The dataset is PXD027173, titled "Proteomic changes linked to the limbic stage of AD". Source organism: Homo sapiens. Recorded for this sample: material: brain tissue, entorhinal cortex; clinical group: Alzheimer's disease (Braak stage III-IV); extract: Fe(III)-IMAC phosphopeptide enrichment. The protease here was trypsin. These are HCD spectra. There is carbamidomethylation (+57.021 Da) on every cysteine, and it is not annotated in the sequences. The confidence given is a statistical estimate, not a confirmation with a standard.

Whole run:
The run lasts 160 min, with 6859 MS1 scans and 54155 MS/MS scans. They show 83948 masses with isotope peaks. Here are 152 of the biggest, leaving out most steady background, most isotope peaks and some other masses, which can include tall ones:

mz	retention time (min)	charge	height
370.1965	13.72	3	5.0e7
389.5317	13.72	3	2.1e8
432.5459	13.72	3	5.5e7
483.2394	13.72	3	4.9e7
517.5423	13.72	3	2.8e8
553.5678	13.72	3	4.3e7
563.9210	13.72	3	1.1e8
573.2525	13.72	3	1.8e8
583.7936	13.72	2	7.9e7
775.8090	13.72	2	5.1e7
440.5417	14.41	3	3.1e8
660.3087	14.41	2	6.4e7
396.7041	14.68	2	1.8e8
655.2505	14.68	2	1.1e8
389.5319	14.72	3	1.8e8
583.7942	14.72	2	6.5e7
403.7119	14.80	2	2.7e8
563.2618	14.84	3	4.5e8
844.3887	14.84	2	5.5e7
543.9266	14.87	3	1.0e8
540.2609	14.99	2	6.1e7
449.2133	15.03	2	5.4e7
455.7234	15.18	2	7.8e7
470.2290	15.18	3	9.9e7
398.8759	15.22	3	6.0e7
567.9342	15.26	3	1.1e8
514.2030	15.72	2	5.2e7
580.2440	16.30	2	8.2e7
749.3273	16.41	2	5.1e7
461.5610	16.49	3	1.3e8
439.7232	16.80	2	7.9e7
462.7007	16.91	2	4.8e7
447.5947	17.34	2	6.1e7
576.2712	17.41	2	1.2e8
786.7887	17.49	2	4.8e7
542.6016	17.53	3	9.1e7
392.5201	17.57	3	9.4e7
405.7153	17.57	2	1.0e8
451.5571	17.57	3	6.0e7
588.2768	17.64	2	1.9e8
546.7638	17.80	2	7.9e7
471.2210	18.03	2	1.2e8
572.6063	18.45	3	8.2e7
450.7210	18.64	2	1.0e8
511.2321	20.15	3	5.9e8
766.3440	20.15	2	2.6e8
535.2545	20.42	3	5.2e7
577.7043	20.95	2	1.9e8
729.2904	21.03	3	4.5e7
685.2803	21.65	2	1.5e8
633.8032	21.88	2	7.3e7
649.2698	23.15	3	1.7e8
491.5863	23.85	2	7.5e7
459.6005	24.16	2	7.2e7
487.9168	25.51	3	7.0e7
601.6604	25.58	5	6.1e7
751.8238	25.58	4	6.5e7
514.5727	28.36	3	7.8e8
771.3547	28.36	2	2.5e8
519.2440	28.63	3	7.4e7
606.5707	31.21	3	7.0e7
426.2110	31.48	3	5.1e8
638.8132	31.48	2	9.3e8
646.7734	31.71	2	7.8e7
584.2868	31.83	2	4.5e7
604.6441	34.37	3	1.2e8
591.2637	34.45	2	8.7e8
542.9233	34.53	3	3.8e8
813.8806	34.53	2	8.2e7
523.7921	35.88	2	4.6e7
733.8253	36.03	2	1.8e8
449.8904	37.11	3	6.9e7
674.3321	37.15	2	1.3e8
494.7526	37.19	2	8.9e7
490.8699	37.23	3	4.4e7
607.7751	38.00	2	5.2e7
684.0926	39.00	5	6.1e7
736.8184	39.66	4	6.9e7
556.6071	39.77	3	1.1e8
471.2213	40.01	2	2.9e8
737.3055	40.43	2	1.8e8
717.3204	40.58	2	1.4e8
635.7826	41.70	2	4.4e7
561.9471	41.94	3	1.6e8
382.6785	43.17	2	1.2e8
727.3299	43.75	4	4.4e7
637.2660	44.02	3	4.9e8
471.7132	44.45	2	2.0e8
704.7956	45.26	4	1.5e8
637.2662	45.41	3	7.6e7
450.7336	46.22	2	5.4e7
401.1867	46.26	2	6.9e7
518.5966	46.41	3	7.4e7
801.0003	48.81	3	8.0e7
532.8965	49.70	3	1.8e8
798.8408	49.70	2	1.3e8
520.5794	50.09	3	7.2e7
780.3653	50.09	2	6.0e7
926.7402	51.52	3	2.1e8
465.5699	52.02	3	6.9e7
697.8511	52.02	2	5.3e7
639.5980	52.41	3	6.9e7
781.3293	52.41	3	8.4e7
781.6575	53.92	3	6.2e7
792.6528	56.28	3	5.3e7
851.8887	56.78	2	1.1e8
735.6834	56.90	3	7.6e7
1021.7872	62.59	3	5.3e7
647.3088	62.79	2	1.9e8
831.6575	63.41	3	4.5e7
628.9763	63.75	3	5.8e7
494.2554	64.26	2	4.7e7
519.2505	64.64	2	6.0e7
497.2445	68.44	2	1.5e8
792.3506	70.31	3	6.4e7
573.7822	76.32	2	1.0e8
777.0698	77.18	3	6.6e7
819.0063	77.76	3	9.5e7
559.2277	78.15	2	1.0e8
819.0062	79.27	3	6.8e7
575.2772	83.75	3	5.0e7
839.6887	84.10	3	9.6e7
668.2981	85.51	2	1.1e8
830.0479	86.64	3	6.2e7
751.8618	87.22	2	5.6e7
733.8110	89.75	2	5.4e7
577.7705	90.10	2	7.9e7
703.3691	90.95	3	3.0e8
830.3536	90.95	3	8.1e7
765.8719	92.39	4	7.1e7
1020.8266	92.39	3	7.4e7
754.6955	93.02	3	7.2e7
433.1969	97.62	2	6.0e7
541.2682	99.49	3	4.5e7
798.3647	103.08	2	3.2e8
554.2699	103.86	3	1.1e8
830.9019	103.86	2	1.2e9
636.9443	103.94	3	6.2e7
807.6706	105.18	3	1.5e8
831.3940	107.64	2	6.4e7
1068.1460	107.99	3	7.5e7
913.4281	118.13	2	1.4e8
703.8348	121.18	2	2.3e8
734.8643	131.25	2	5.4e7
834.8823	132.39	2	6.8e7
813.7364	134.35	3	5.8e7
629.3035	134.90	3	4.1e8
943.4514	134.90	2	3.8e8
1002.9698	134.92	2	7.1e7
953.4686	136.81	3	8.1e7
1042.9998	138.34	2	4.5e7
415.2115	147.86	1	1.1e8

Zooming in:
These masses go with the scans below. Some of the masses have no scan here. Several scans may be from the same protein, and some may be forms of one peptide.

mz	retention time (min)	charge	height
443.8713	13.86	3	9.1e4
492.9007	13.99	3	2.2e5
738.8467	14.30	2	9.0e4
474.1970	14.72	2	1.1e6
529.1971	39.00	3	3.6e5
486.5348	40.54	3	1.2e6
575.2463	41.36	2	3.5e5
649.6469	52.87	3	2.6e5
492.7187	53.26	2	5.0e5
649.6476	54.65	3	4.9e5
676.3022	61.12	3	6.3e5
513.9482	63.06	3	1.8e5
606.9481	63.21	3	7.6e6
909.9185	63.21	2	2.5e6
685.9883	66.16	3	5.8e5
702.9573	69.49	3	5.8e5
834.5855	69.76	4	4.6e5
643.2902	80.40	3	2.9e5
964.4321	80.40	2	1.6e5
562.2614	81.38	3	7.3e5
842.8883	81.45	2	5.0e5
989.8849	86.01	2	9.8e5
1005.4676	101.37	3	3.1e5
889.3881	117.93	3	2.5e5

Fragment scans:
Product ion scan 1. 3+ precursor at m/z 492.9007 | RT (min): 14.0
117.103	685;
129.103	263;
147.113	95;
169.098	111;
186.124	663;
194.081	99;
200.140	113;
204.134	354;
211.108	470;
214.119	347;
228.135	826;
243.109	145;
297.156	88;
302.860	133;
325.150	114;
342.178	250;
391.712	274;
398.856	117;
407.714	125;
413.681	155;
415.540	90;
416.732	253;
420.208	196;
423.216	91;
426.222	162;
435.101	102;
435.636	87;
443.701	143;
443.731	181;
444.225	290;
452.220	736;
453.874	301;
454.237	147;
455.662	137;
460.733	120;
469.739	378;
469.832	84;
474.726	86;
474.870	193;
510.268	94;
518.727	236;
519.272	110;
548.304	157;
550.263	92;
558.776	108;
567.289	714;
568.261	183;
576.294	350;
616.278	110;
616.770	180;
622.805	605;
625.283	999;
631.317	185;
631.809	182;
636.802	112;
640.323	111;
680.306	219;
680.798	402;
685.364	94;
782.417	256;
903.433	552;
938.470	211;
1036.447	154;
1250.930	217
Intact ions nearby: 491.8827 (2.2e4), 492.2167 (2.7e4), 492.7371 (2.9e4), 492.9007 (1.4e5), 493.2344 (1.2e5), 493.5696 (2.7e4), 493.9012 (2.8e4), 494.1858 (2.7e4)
Call: VQNVSS(ph)PHKSEGK
Match probability: 0.98
Other possibilities: -
From: Band 4.1-like protein 4B (EPB41L4B, Q9H329)
Assigned peaks:
129.103: y1-H2O+
147.113: y1+
186.124: y2-H2O+
200.140: a2+
204.134: y2+
211.108: b2-NH3+
214.119: int(NV)
228.135: b2+
243.109: int(QN)
325.150: b3-NH3+
342.178: b3+
391.712: y7++
420.208: y4+
426.222: y8-H3PO4++
469.739: y9-H3PO4++
510.268: b5-H2O+
518.727: y9++
519.272: y10-H3PO4++
548.304: y5+
568.261: y10++
576.294: y11-H3PO4++
616.278: y11-H2O++
616.770: y11-NH3++
625.283: y11++
640.323: y12-H3PO4++
680.306: y12-H2O++
680.798: y12-NH3++
685.364: y6+
782.417: y7+
938.470: y9-H3PO4+
1036.447: y9+

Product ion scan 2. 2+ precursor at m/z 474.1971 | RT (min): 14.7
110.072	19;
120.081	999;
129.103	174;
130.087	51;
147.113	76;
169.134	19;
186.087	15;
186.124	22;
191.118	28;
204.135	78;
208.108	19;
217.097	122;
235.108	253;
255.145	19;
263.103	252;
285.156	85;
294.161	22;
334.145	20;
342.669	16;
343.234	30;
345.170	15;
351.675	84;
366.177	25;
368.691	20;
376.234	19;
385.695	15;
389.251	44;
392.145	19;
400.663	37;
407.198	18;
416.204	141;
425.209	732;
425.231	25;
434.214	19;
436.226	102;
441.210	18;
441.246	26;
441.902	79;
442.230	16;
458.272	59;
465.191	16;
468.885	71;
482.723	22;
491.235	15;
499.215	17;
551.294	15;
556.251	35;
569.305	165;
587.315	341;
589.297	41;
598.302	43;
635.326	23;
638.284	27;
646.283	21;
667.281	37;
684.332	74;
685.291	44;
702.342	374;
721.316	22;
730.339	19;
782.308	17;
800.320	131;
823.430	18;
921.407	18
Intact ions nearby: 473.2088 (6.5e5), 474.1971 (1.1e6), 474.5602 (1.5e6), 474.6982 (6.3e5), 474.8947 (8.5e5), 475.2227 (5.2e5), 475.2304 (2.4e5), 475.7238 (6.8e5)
Call: FDES(ph)GKGK
Match probability: 0.99
Other possibilities: -
From: Tubulin polymerization-promoting protein family member 2 (TPPP2, P59282) (or a close relative)
Assigned peaks:
120.081: immonium F
129.103: y1-H2O+
130.087: y1-NH3+
147.113: y1+
186.124: y2-H2O+
204.135: y2+
235.108: a2+
263.103: b2+
294.161: y6-H3PO4++
334.145: y6-H2O++
351.675: y7-H3PO4++
389.251: y4+
392.145: b3+
400.663: y7++
425.209: p-H3PO4++
458.272: y5-H3PO4+
465.191: p-H2O++
556.251: y5+
587.315: y6-H3PO4+
646.283: b6-H3PO4+
667.281: y6-H2O+
685.291: y6+
702.342: y7-H3PO4+
782.308: y7-H2O+
800.320: y7+

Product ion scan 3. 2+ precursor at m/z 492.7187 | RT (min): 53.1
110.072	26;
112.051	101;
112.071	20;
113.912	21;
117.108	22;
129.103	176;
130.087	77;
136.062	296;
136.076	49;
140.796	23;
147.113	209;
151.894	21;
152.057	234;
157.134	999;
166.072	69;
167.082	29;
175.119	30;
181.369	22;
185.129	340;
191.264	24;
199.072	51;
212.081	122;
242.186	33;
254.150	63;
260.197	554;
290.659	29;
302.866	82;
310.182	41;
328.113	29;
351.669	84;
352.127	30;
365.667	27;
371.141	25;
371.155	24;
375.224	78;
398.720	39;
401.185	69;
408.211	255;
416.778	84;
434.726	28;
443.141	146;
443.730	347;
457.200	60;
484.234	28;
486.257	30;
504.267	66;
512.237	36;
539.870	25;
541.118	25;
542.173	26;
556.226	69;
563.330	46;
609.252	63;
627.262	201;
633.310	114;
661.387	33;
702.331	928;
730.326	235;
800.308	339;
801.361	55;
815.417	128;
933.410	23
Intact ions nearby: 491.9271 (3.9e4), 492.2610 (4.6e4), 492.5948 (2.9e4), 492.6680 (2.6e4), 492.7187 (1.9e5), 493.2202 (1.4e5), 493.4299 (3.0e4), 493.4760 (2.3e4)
Call: ALS(ph)EEDLK
Match probability: 0.99
Other possibilities: -
From: PH and SEC7 domain-containing protein 3 (PSD3, Q9NYI0)
Assigned peaks:
129.103: y1-H2O+
130.087: y1-NH3+
147.113: y1+
157.134: a2+
185.129: b2+
242.186: y2-H2O+
254.150: b3-H3PO4+
260.197: y2+
351.669: y6-H3PO4++
352.127: b3+
375.224: y3+
408.211: y7-H3PO4++
443.730: p-H3PO4++
457.200: y7++
486.257: y4-H2O+
504.267: y4+
512.237: b5-H3PO4+
541.118: int(S(ph)EED)
627.262: b6-H3PO4+
633.310: y5+
702.331: y6-H3PO4+
800.308: y6+
815.417: y7-H3PO4+

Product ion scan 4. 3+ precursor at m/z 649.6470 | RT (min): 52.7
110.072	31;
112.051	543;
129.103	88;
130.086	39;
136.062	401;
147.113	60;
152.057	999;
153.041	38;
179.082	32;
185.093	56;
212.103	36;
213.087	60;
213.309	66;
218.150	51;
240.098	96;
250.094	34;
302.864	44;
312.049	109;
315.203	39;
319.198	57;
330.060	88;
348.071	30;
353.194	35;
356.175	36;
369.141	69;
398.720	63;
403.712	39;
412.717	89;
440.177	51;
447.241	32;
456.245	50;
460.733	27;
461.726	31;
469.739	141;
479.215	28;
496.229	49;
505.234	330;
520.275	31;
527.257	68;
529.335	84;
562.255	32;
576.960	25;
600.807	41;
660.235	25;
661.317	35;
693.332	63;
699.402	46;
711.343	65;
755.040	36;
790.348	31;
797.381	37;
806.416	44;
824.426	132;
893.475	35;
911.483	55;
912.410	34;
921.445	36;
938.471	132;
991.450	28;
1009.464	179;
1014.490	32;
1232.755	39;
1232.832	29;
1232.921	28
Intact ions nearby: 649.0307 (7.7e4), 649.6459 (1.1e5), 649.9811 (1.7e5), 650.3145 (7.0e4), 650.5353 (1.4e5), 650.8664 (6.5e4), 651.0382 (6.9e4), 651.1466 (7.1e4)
Call: KSHSSPSLNPDTS(ph)PITAK
Match probability: 0.85
Other possibilities: KSHSSPSLNPDT(ph)SPITAK (0.10)
The peaks do not settle the modification site.
From: PH and SEC7 domain-containing protein 3 (PSD3, Q9NYI0)
Assigned peaks for the first candidate:
110.072: immonium H
129.103: y1-H2O+
130.086: y1-NH3+
147.113: y1+
212.103: b4-NH3++
218.150: y2+
319.198: y3+
353.194: b3+
356.175: b7++
403.712: b8-H2O++
412.717: b8++
456.245: y9-H3PO4++
460.733: b9-H2O++
469.739: b9++
496.229: y9-H2O++
505.234: y9++
527.257: b5+
529.335: y5+
562.255: y10++
693.332: b7-H2O+
699.402: y7-H3PO4+
711.343: b7+
797.381: y7+
806.416: b8-H2O+
824.426: b8+
911.483: y9-H3PO4+
912.410: y8+
921.445: b9-NH3+
938.471: b9+
991.450: y9-H2O+
1009.464: y9+

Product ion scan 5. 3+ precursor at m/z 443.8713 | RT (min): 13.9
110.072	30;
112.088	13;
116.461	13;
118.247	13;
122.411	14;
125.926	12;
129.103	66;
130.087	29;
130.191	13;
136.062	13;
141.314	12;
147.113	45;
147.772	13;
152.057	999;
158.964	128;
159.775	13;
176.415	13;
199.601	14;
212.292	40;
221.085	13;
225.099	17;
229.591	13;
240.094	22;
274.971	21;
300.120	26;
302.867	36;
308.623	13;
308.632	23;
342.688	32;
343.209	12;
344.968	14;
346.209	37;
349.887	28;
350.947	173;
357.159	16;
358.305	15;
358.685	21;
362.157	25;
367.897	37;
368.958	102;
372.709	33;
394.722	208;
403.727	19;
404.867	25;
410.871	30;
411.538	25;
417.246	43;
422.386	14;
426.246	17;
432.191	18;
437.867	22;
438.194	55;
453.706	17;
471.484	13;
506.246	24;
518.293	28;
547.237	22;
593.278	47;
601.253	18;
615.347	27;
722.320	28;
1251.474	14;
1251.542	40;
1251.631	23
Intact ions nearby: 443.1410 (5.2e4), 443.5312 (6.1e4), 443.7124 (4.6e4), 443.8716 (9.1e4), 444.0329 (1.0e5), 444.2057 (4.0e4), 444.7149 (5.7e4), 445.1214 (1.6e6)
Call: KKS(ph)PSESTEEK
Match probability: 0.85
Other possibilities: -
From: PH and SEC7 domain-containing protein 3 (PSD3, Q9NYI0)
Assigned peaks:
129.103: b2++
130.087: y1-NH3+
147.113: y1+
437.867: p-H2O+++
438.194: p-NH3+++
453.706: y8++
506.246: y4+
593.278: y5+
601.253: y10++
722.320: y6+

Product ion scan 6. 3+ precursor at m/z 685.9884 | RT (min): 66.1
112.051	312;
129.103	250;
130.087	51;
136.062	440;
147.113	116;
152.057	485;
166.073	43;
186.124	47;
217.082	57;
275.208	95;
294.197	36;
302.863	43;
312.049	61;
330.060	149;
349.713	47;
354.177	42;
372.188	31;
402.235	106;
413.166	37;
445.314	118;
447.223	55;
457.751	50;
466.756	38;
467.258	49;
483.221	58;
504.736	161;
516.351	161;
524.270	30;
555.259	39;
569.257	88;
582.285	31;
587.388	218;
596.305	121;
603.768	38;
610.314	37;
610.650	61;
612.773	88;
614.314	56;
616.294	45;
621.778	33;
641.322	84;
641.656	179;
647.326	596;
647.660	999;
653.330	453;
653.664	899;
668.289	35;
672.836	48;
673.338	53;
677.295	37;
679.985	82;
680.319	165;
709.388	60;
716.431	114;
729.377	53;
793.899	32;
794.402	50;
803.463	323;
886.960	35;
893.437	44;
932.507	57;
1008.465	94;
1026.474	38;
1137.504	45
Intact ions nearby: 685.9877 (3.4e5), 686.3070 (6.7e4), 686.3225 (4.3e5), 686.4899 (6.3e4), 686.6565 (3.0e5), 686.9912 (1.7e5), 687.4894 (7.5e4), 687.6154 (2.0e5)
Call: EGGKELLS(ph)N(deam)DESEAAGLKK
Match probability: 0.90
Other possibilities: -
From: PH and SEC7 domain-containing protein 3 (PSD3, Q9NYI0)
Assigned peaks:
129.103: y1-H2O+
130.087: y1-NH3+
147.113: y1+
275.208: y2+
294.197: y6++
349.713: y7-H2O++
354.177: b4-H2O+
372.188: b4+
402.235: y8++
445.314: y4+
457.751: y9-H2O++
466.756: y9++
483.221: b5-H2O+
516.351: y5+
524.270: y10++
587.388: y6+
596.305: b6-H2O+
614.314: b6+
616.294: y12-H3PO4++
621.778: b12-H3PO4++
653.330: p-H3PO4+++
653.664: p-H3PO4+++ isotope
672.836: y13-H3PO4++
673.338: y13-H3PO4++ isotope
679.985: p-H2O+++
680.319: p-NH3+++
709.388: b7-H2O+
716.431: y7+
729.377: y14-H3PO4++
793.899: y15-H3PO4++
794.402: y15-H3PO4++ isotope
803.463: y8+
932.507: y9+
1026.474: b10-H3PO4+

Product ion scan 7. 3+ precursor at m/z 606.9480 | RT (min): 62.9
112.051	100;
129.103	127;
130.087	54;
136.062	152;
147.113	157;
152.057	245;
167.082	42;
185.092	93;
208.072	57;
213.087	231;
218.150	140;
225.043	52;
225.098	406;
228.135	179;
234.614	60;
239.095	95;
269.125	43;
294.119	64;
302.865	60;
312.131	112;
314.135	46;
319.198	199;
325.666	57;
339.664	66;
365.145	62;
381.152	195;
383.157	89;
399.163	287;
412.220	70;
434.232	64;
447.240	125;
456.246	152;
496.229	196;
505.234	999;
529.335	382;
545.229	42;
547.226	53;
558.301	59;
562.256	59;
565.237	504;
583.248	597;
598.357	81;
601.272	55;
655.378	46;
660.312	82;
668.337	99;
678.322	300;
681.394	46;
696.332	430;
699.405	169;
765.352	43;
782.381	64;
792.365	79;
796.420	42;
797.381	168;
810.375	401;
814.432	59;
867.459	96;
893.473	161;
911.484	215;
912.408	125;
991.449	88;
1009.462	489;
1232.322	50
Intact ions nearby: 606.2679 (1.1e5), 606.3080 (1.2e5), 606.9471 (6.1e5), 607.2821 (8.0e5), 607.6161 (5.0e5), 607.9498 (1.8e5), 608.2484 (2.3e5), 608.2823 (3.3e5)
Against scan 4, the neutral mass is about 128.10 Da lighter. Shared peaks include scan 4's y2+, y3+, y5+, y7+, y8+, y9+, y9++ and y10++. Moved by the same mass: that scan's b3+ to 225.098 (b2+ here), b5+ to 399.163 (b4+ here), b7+ to 583.248 (b6+ here), b8+ to 696.332 (b7+ here), b9+ to 810.375 (b8+ here).
Call: SHSSPSLNPDT(ph)SPITAK
Match probability: 0.85
Other possibilities: SHSSPSLNPDTS(ph)PITAK (0.15)
The peaks do not settle the modification site.
From: PH and SEC7 domain-containing protein 3 (PSD3, Q9NYI0)
Assigned peaks for the first candidate:
129.103: y1-H2O+
130.087: y1-NH3+
147.113: y1+
167.082: int(SP-H2O)
185.092: int(SP)
213.087: int(PD)
218.150: y2+
225.098: b2+
228.135: int(LN)
294.119: b3-H2O+
312.131: b3+
319.198: y3+
339.664: b7-H2O++
381.152: b4-H2O+
399.163: b4+
412.220: int(PSLN)
456.246: y9-H3PO4++
496.229: y9-H2O++
505.234: y9++
529.335: y5+
562.256: y10++
565.237: b6-H2O+
583.248: b6+
598.357: y6-H2O+
601.272: p-NH3+++
668.337: a7+
678.322: b7-H2O+
696.332: b7+
699.405: y7-H3PO4+
782.381: a8+
792.365: b8-H2O+
797.381: y7+
810.375: b8+
814.432: y8-H3PO4+
911.484: y9-H3PO4+
912.408: y8+
991.449: y9-H2O+
1009.462: y9+

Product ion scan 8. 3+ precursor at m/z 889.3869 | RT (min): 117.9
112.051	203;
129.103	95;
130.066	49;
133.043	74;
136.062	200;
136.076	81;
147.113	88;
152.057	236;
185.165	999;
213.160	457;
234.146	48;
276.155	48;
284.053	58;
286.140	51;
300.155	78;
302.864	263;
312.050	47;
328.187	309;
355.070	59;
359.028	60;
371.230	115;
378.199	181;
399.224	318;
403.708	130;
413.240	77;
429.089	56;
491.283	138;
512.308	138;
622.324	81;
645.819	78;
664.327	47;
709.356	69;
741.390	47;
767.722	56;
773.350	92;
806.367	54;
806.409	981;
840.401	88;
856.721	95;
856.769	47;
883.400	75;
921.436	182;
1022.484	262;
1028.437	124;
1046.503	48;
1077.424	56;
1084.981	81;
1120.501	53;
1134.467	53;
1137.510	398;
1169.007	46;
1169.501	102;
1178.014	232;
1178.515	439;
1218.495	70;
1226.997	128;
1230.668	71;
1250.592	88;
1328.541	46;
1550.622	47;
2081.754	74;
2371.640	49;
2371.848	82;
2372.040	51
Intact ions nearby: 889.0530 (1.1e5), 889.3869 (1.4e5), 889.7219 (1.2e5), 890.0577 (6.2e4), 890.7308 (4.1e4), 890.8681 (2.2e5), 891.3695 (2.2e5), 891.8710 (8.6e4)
Call: LVDAICDKMS(ph)DSLDTDPSMLGSSK picked at isotope +1
Match probability: 0.65
Other possibilities: LVDAICDKMSDS(ph)LDTDPSMLGSSK picked at isotope +1 (0.35)
The peaks do not settle the modification site.
From: Ras-related protein Rab-3B (RAB3B, P20337)
Assigned peaks for the first candidate:
129.103: y1-H2O+
133.043: immonium C(cam)
147.113: y1+
185.165: a2+
213.160: b2+
234.146: y2+
286.140: int(VDA)
300.155: int(DAI)
328.187: b3+
371.230: a4+
378.199: y4+
399.224: b4+
403.708: y8++
491.283: y5+
512.308: b5+
622.324: y6+
709.356: y7+
773.350: b14-H3PO4++
806.409: y8+
921.436: y9+
1022.484: y10+
1028.437: y19-H3PO4++
1046.503: b9+
1077.424: y19++
1084.981: y20-H3PO4++
1137.510: y11+
1178.014: y22-H3PO4++
1178.515: y22-H3PO4++ isotope
1218.495: y22-NH3++
1226.997: y22++
1250.592: y12+

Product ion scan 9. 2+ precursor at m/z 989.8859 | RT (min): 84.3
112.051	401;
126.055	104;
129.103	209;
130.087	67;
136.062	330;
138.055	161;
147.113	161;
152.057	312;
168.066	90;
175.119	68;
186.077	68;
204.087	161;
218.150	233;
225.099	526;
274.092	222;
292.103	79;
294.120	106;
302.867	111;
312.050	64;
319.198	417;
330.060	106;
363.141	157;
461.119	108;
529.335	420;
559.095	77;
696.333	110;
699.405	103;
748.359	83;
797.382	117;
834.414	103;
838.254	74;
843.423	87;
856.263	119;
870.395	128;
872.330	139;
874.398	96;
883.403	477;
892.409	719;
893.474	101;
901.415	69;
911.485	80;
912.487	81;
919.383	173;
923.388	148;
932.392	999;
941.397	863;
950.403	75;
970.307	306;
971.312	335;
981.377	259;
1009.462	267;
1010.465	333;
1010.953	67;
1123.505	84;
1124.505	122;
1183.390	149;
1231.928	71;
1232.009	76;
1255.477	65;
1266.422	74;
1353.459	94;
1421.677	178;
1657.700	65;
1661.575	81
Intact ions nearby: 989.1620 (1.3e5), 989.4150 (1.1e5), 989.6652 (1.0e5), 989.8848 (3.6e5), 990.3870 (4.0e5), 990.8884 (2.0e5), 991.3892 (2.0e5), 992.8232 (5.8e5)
Relative to scan 7, this peptide measures about 159.94 Da heavier. Shared peaks include that scan's b2+, y1+, y2+, y3+, y5+, y7+ and y9+. Shifted by that mass: scan 7's b4+ to 559.095, b7+ to 856.263, b8+ to 970.307.
Call: SHS(ph)S(ph)PSLNPDTS(ph)PITAK
Match probability: 0.95
Other possibilities: -
From: PH and SEC7 domain-containing protein 3 (PSD3, Q9NYI0)
Assigned peaks:
129.103: y1-H2O+
130.087: y1-NH3+
147.113: y1+
218.150: y2+
225.099: b2+
294.120: b3-H3PO4+
319.198: y3+
461.119: b4-H3PO4+
529.335: y5+
559.095: b4+
696.333: y6+
699.405: y7-H3PO4+
797.382: y7+
838.254: b7-H2O+
856.263: b7+
872.330: b8-H3PO4+
911.485: y9-H3PO4+
912.487: y9-H3PO4+ isotope
970.307: b8+
971.312: b8+ isotope
981.377: p-NH3++
1009.462: y9+
1010.465: y9+ isotope
1123.505: y10+

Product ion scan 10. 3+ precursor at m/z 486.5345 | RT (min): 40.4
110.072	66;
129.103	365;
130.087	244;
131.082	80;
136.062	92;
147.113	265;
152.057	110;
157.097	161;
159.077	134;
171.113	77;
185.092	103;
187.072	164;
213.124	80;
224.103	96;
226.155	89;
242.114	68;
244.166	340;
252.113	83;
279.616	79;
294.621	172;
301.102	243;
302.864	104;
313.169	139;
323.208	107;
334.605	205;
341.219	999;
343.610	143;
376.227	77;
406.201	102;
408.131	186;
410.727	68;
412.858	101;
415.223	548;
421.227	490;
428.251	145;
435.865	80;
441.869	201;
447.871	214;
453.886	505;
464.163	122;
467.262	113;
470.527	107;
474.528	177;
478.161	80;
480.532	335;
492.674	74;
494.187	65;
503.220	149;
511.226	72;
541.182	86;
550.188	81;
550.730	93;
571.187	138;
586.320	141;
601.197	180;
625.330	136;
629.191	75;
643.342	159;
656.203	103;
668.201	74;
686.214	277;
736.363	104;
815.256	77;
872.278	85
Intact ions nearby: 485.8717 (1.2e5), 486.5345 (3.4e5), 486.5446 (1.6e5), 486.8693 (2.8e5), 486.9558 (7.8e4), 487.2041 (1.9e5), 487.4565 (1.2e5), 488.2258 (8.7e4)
Call: not identified

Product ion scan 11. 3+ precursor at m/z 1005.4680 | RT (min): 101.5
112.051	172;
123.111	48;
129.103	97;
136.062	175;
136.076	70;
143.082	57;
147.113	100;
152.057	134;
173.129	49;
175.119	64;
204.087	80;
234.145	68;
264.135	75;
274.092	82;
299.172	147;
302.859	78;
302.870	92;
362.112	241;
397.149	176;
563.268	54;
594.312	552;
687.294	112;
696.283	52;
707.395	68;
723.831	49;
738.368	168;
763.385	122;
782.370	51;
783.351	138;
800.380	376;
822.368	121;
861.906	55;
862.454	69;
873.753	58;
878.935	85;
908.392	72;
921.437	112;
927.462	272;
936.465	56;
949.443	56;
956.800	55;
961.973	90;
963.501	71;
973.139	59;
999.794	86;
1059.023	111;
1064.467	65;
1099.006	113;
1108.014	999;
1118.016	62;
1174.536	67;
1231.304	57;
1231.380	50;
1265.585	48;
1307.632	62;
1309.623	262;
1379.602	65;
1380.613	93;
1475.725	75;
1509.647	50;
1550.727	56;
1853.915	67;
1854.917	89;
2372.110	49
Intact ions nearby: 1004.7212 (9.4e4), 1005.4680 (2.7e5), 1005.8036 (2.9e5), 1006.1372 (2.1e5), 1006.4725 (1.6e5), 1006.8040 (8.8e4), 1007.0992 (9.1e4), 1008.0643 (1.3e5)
Call: KST(ph)PPSSAIDIDATGLDAEENDIPANHR
Match probability: 0.50
Other possibilities: KS(ph)TPPSSAIDIDATGLDAEENDIPANHR (0.40)
The peaks do not settle the modification site.
From: Voltage-dependent L-type calcium channel subunit beta-2 (CACNB2, Q08289)
Assigned peaks for the first candidate:
175.119: y1+
299.172: b3-H3PO4+
397.149: b3+
594.312: y5+
707.395: y6+
723.831: b14-H2O++
861.906: y16++
936.465: y8+
949.443: b9+
999.794: p-NH3+++
1064.467: b10+
1265.585: y11+
1309.623: y25++
1380.613: y12+
1550.727: y14+

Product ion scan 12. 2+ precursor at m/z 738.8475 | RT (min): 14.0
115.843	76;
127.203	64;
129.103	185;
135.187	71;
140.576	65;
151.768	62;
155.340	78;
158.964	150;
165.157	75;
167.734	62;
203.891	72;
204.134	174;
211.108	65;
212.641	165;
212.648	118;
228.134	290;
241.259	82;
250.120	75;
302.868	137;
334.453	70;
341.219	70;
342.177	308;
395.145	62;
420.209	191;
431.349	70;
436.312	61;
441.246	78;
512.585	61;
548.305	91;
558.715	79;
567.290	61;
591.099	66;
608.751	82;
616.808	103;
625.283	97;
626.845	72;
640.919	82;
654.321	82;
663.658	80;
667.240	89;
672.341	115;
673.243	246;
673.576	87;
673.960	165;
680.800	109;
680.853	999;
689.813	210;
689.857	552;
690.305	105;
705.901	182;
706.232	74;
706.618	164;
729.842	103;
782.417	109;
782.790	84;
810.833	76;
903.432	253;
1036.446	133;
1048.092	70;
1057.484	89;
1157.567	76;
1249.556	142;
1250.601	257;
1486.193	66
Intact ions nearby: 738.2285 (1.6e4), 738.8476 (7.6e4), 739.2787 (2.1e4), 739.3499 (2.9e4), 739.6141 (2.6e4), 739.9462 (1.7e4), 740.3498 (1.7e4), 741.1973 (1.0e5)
Same neutral mass as scan 1, at another charge and at about the same time. Shared peaks include scan 1's b2+, b3+, y2+, y4+, y5+, y7+, y9+ and y11++.
Call: VQNVSS(ph)PHKSEGK
Match probability: 0.80
Other possibilities: VQNVS(ph)SPHKSEGK (0.20)
The peaks do not settle the modification site.
From: Band 4.1-like protein 4B (EPB41L4B, Q9H329)
Assigned peaks for the first candidate:
129.103: y1-H2O+
204.134: y2+
211.108: b2-NH3+
228.134: b2+
342.177: b3+
420.209: y4+
441.246: b4+
548.305: y5+
616.808: b12-H3PO4++
625.283: y11++
680.800: y12-NH3++
689.857: p-H3PO4++
729.842: p-H2O++
782.417: y7+
1036.446: y9+
1057.484: b9+
1249.556: y11+

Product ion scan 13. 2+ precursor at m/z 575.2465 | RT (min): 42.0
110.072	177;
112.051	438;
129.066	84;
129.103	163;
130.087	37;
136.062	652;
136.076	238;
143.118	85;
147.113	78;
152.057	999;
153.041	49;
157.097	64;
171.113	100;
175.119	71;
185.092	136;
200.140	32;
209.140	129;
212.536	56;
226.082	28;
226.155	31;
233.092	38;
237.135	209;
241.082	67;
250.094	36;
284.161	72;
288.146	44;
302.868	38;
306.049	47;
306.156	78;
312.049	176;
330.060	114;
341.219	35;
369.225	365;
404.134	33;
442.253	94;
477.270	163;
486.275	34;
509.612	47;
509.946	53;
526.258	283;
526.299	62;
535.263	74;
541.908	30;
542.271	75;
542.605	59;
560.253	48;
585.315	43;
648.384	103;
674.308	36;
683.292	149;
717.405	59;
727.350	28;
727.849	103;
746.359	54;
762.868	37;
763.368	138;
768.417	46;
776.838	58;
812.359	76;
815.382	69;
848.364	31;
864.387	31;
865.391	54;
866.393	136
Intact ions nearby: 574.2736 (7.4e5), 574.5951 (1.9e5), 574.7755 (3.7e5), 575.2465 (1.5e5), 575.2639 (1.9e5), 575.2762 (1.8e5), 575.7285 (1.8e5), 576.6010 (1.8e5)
Call: HVS(ph)PVT(ph)PPR
Match probability: 0.99
Other possibilities: -
From: Disintegrin and metalloproteinase domain-containing protein 9 (ADAM9, Q13443)
Assigned peaks:
110.072: immonium H
175.119: y1+
209.140: a2+
237.135: b2+
306.156: b3-H3PO4+
369.225: y3+
404.134: b3+
526.258: p-H3PO4++
648.384: y6-H3PO4+
683.292: b6-H3PO4+
746.359: y6+
815.382: y7-H3PO4+

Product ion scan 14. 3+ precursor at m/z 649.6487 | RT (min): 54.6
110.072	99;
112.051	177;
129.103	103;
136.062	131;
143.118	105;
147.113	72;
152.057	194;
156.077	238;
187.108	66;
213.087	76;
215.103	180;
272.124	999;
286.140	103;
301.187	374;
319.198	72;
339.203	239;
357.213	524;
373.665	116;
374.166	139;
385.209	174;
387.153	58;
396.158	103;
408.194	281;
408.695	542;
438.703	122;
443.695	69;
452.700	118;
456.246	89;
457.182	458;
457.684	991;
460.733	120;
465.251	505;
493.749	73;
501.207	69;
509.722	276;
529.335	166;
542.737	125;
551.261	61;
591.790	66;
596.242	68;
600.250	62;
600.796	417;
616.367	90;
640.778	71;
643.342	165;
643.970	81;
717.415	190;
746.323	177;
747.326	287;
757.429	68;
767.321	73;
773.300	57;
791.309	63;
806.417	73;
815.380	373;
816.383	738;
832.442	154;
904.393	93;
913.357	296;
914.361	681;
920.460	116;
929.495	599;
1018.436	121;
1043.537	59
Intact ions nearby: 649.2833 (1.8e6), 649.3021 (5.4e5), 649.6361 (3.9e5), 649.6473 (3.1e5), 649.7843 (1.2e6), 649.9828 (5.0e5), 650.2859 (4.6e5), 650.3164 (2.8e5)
The same precursor as scan 4, but 2 min later. A modification may sit on another residue here, which would move the fragments between the two sites. Shared peaks include scan 4's y1+, y3+ and y5+.
Call: KSHSS(ph)PSLNPDTSPITAK
Match probability: 0.55
Other possibilities: KS(ph)HSSPSLNPDTSPITAK (0.25); KSHS(ph)SPSLNPDTSPITAK (0.20)
The peaks do not settle the modification site.
From: PH and SEC7 domain-containing protein 3 (PSD3, Q9NYI0)
Assigned peaks for the first candidate:
110.072: immonium H
129.103: y1-H2O+
147.113: y1+
286.140: int(TSP)
301.187: y3-H2O+
319.198: y3+
387.153: b7-H2O++
396.158: b7++
443.695: b8-H2O++
452.700: b8++
456.246: y9-H2O++
460.733: b9-H3PO4++
465.251: y9++
501.207: b9-NH3++
509.722: b9++
529.335: y5+
616.367: y6+
643.970: p-NH3+++
717.415: y7+
773.300: b7-H2O+
791.309: b7+
806.417: b8-H3PO4+
832.442: y8+
904.393: b8+
920.460: b9-H3PO4+
929.495: y9+
1018.436: b9+
1043.537: y10+

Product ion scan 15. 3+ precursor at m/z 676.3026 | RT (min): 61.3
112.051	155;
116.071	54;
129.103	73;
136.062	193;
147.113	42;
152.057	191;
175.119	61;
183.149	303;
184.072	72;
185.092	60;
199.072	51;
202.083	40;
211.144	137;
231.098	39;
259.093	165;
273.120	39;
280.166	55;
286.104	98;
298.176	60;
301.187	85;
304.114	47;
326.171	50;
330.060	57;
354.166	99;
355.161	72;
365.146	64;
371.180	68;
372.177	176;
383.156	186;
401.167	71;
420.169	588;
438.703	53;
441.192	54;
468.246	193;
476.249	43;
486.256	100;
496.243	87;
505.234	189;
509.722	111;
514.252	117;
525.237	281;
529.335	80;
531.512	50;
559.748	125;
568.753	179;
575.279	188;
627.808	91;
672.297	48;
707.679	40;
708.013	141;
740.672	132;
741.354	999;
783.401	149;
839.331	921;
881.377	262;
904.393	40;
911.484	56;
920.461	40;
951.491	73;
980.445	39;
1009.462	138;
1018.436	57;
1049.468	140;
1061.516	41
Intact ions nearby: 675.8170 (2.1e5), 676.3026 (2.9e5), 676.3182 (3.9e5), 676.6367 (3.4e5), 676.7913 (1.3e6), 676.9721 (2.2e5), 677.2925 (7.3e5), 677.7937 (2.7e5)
Call: KSHSS(ph)PSLNPDTS(ph)PITAK
Match probability: 0.40
Other possibilities: KS(ph)HSSPSLNPDTS(ph)PITAK (0.10); KSHS(ph)SPSLNPDTS(ph)PITAK (0.10); KSHSS(ph)PSLNPDT(ph)SPITAK (0.10)
The peaks do not settle the modification site.
From: PH and SEC7 domain-containing protein 3 (PSD3, Q9NYI0), if the peptide is right
Assigned peaks for the first candidate:
129.103: y1-H2O+
147.113: y1+
301.187: y3-H2O+
304.114: b5++
505.234: y9++
509.722: b9++
529.335: y5+
904.393: b8+
911.484: y9-H3PO4+
920.461: b9-H3PO4+
1009.462: y9+
1018.436: b9+

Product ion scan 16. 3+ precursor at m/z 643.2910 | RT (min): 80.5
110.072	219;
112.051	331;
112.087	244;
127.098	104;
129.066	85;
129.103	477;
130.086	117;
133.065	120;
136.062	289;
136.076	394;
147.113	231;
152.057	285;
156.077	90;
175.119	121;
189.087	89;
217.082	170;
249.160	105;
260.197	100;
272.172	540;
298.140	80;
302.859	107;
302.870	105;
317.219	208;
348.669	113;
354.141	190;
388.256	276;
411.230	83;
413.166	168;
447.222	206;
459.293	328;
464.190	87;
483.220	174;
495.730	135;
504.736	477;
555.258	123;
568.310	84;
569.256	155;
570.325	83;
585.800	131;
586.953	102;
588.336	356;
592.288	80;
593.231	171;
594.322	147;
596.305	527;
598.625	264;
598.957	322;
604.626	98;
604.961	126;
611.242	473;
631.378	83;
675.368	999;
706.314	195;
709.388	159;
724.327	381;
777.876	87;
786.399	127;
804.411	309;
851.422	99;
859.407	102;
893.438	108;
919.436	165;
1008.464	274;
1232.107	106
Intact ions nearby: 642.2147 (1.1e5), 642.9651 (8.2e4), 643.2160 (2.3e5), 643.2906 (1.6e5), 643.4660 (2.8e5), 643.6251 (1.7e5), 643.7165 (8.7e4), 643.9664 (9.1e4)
Compared with scan 6, the neutral mass is about 128.09 Da lighter. Recurring here: that scan's y1+. Moved by the same mass: that scan's y4+ to 317.219 (y3+ here), y5+ to 388.256 (y4+ here), y6+ to 459.293 (y5+ here), y7+ to 588.336 (y6+ here), y8+ to 675.368 (y7+ here).
Call: EGGKELLS(ph)N(deam)DESEAAGLK
Match probability: 0.85
Other possibilities: EGGKELLS(ph)NDESEAAGLK picked at isotope +1 (0.05)
The extra dalton could be deamidation or an isotope peak.
From: PH and SEC7 domain-containing protein 3 (PSD3, Q9NYI0)
Assigned peaks for the first candidate:
129.103: y1-H2O+
130.086: y1-NH3+
147.113: y1+
260.197: y2+
317.219: y3+
388.256: y4+
459.293: y5+
483.220: b5-H2O+
570.325: y6-H2O+
588.336: y6+
596.305: b6-H2O+
675.368: y7+
709.388: b7-H2O+
786.399: y8-H2O+
804.411: y8+
919.436: y9+

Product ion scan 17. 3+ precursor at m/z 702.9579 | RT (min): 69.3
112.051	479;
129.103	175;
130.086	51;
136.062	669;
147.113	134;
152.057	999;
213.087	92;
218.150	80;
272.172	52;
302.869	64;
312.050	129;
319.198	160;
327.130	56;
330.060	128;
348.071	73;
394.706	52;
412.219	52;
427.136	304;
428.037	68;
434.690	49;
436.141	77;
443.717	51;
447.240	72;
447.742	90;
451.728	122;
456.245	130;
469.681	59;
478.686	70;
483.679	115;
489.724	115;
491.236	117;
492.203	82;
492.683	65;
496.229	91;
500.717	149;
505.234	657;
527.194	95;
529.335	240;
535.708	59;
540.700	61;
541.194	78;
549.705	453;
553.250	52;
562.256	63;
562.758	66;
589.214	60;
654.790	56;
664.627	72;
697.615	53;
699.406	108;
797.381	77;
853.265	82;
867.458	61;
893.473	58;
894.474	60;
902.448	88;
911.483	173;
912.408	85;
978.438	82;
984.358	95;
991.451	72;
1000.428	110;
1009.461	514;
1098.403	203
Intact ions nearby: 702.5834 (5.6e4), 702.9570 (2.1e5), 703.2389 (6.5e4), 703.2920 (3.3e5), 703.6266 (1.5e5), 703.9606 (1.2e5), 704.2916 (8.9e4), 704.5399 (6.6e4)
Call: KSHS(ph)S(ph)PSLNPDTS(ph)PITAK
Match probability: 0.35
Other possibilities: KS(ph)HSS(ph)PSLNPDTS(ph)PITAK (0.35); KS(ph)HS(ph)SPSLNPDTS(ph)PITAK (0.10); KSHS(ph)S(ph)PSLNPDT(ph)SPITAK (0.05)
The peaks do not settle the modification site.
From: PH and SEC7 domain-containing protein 3 (PSD3, Q9NYI0)
Assigned peaks for the first candidate:
129.103: y1-H2O+
130.086: y1-NH3+
147.113: y1+
213.087: int(PD)
218.150: y2+
319.198: y3+
327.130: int(NPD)
412.219: int(PSLN)
427.136: b7-H2O++
436.141: b7++
456.245: y9-H3PO4++
483.679: b8-H2O++
492.683: b8++
496.229: y9-H2O++
500.717: b9-H3PO4++
505.234: y9++
529.335: y5+
540.700: b9-H2O++
541.194: b9-NH3++
549.705: b9++
553.250: y10-H2O++
562.256: y10++
562.758: y10++ isotope
589.214: b5-H3PO4+
699.406: y7-H3PO4+
797.381: y7+
853.265: b7-H2O+
911.483: y9-H3PO4+
912.408: y8+
984.358: b8+
991.451: y9-H2O+
1000.428: b9-H3PO4+
1009.461: y9+
1098.403: b9+

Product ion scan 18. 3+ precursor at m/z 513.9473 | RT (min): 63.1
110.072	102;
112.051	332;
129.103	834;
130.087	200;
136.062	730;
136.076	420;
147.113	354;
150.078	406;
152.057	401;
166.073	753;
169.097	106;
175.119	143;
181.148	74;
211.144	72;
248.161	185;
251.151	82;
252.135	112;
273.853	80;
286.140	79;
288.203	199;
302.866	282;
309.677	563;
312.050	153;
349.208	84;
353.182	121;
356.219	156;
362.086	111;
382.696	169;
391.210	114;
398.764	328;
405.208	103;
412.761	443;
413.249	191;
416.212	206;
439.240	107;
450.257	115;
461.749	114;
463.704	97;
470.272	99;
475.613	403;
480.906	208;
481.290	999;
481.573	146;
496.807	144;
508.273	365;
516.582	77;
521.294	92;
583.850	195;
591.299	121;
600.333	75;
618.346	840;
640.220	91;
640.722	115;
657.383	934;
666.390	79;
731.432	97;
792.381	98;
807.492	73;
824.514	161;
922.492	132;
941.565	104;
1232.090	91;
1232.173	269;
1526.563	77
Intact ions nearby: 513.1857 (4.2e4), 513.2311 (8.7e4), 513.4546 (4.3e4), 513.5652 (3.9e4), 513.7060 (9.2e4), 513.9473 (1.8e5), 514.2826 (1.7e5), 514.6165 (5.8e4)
Call: KFS(ph)RPLLPATTTK
Match probability: 0.99
Other possibilities: -
From: PH and SEC7 domain-containing protein 3 (PSD3, Q9NYI0)
Assigned peaks:
129.103: y1-H2O+
130.087: y1-NH3+
147.113: y1+
169.097: int(PA)
211.144: int(PL)
248.161: y2+
251.151: b4-H3PO4++
309.677: y6++
349.208: y3+
356.219: b6-H3PO4++
405.208: b6++
412.761: b7-H3PO4++
450.257: y4+
461.749: b7++
481.290: p-H3PO4+++
496.807: b9-H3PO4++
508.273: p-NH3+++
521.294: y5+
583.850: y11-H3PO4++
600.333: y6-H2O+
618.346: y6+
657.383: y12-H3PO4++
731.432: y7+
792.381: b6-NH3+
824.514: b7-H3PO4+
922.492: b7+
941.565: y9+

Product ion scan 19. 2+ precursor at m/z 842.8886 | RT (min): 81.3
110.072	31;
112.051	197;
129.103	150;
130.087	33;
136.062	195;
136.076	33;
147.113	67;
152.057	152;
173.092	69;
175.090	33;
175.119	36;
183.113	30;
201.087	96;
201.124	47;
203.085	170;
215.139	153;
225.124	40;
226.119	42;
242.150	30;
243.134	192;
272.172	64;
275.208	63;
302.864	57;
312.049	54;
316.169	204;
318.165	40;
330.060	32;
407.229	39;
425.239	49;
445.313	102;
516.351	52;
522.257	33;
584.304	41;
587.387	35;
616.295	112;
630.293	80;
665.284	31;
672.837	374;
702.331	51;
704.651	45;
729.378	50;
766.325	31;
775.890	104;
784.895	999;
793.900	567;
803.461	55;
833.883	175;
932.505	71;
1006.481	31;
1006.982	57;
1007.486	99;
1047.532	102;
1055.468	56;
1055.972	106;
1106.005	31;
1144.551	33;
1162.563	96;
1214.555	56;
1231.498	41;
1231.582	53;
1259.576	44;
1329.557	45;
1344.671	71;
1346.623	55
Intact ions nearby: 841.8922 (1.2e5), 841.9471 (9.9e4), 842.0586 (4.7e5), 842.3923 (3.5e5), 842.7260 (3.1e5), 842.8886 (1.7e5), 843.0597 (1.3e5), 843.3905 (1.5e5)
Compared with scan 6, the neutral mass is about 371.18 Da lighter. The peaks in common include that scan's y1+, y2+, y4+, y5+, y6+, y8+ and y9+. Moved by the same mass: scan 6's b6+ to 243.134 (b2+ here).
Call: ELLS(ph)N(deam)DESEAAGLKK
Match probability: 0.90
Other possibilities: -
From: PH and SEC7 domain-containing protein 3 (PSD3, Q9NYI0)
Assigned peaks:
129.103: y1-H2O+
130.087: y1-NH3+
147.113: y1+
173.092: int(EA-CO)
201.087: int(EA)
215.139: a2+
225.124: b2-H2O+
242.150: int(AGL)
243.134: b2+
275.208: y2+
425.239: b4-H3PO4+
445.313: y4+
516.351: y5+
587.387: y6+
616.295: y12-H3PO4++
665.284: y12++
672.837: y13-H3PO4++
729.378: y14-H3PO4++
793.900: p-H3PO4++
803.461: y8+
833.883: p-H2O++
932.505: y9+
1047.532: y10+
1144.551: y11-H2O+
1162.563: y11+
1231.582: y12-H3PO4+
1329.557: y12+
1344.671: y13-H3PO4+

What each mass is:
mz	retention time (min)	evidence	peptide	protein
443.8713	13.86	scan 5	KKS(ph)PSESTEEK	PSD3
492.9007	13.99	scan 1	VQNVSS(ph)PHKSEGK	EPB41L4B
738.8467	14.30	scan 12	VQNVSS(ph)PHKSEGK (site uncertain)	EPB41L4B
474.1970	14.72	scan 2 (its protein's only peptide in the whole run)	FDES(ph)GKGK	TPPP2 (or a close relative) (rests on one peptide)
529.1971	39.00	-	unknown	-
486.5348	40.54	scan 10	unknown	-
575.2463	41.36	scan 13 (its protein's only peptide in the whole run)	HVS(ph)PVT(ph)PPR	ADAM9 (rests on one peptide)
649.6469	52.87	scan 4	KSHSSPSLNPDTS(ph)PITAK (site uncertain)	PSD3
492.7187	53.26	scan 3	ALS(ph)EEDLK	PSD3
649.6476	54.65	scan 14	KSHSS(ph)PSLNPDTSPITAK (site uncertain)	PSD3
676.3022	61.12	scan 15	KSHSS(ph)PSLNPDTS(ph)PITAK (only a guess)	PSD3, if the peptide is right
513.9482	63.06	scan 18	KFS(ph)RPLLPATTTK	PSD3
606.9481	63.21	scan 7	SHSSPSLNPDT(ph)SPITAK (site uncertain)	PSD3
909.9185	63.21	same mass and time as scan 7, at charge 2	SHSSPSLNPDT(ph)SPITAK (site uncertain)	PSD3
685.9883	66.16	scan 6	EGGKELLS(ph)N(deam)DESEAAGLKK	PSD3
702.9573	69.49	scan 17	KSHS(ph)S(ph)PSLNPDTS(ph)PITAK (site uncertain)	PSD3
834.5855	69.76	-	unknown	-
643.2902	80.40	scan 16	EGGKELLS(ph)N(deam)DESEAAGLK	PSD3
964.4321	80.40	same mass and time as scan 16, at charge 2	EGGKELLS(ph)N(deam)DESEAAGLK	PSD3
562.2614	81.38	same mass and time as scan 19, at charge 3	ELLS(ph)N(deam)DESEAAGLKK	PSD3
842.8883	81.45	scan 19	ELLS(ph)N(deam)DESEAAGLKK	PSD3
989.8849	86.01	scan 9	SHS(ph)S(ph)PSLNPDTS(ph)PITAK	PSD3
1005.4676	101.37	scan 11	KST(ph)PPSSAIDIDATGLDAEENDIPANHR (site uncertain)	CACNB2
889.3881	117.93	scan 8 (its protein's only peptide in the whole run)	LVDAICDKMS(ph)DSLDTDPSMLGSSK picked at isotope +1 (site uncertain)	RAB3B (rests on one peptide)

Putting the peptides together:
- Scans 3, 4, 5, 6, 7, 9, 14, 16, 17, 18 and 19: 8 peptides of PH and SEC7 domain-containing protein 3 (PSD3, Q9NYI0). These scans cover residues 746-756, 836-843, 914-926 and 990-1025 of its 1048 residues. Scan 15 may belong here too.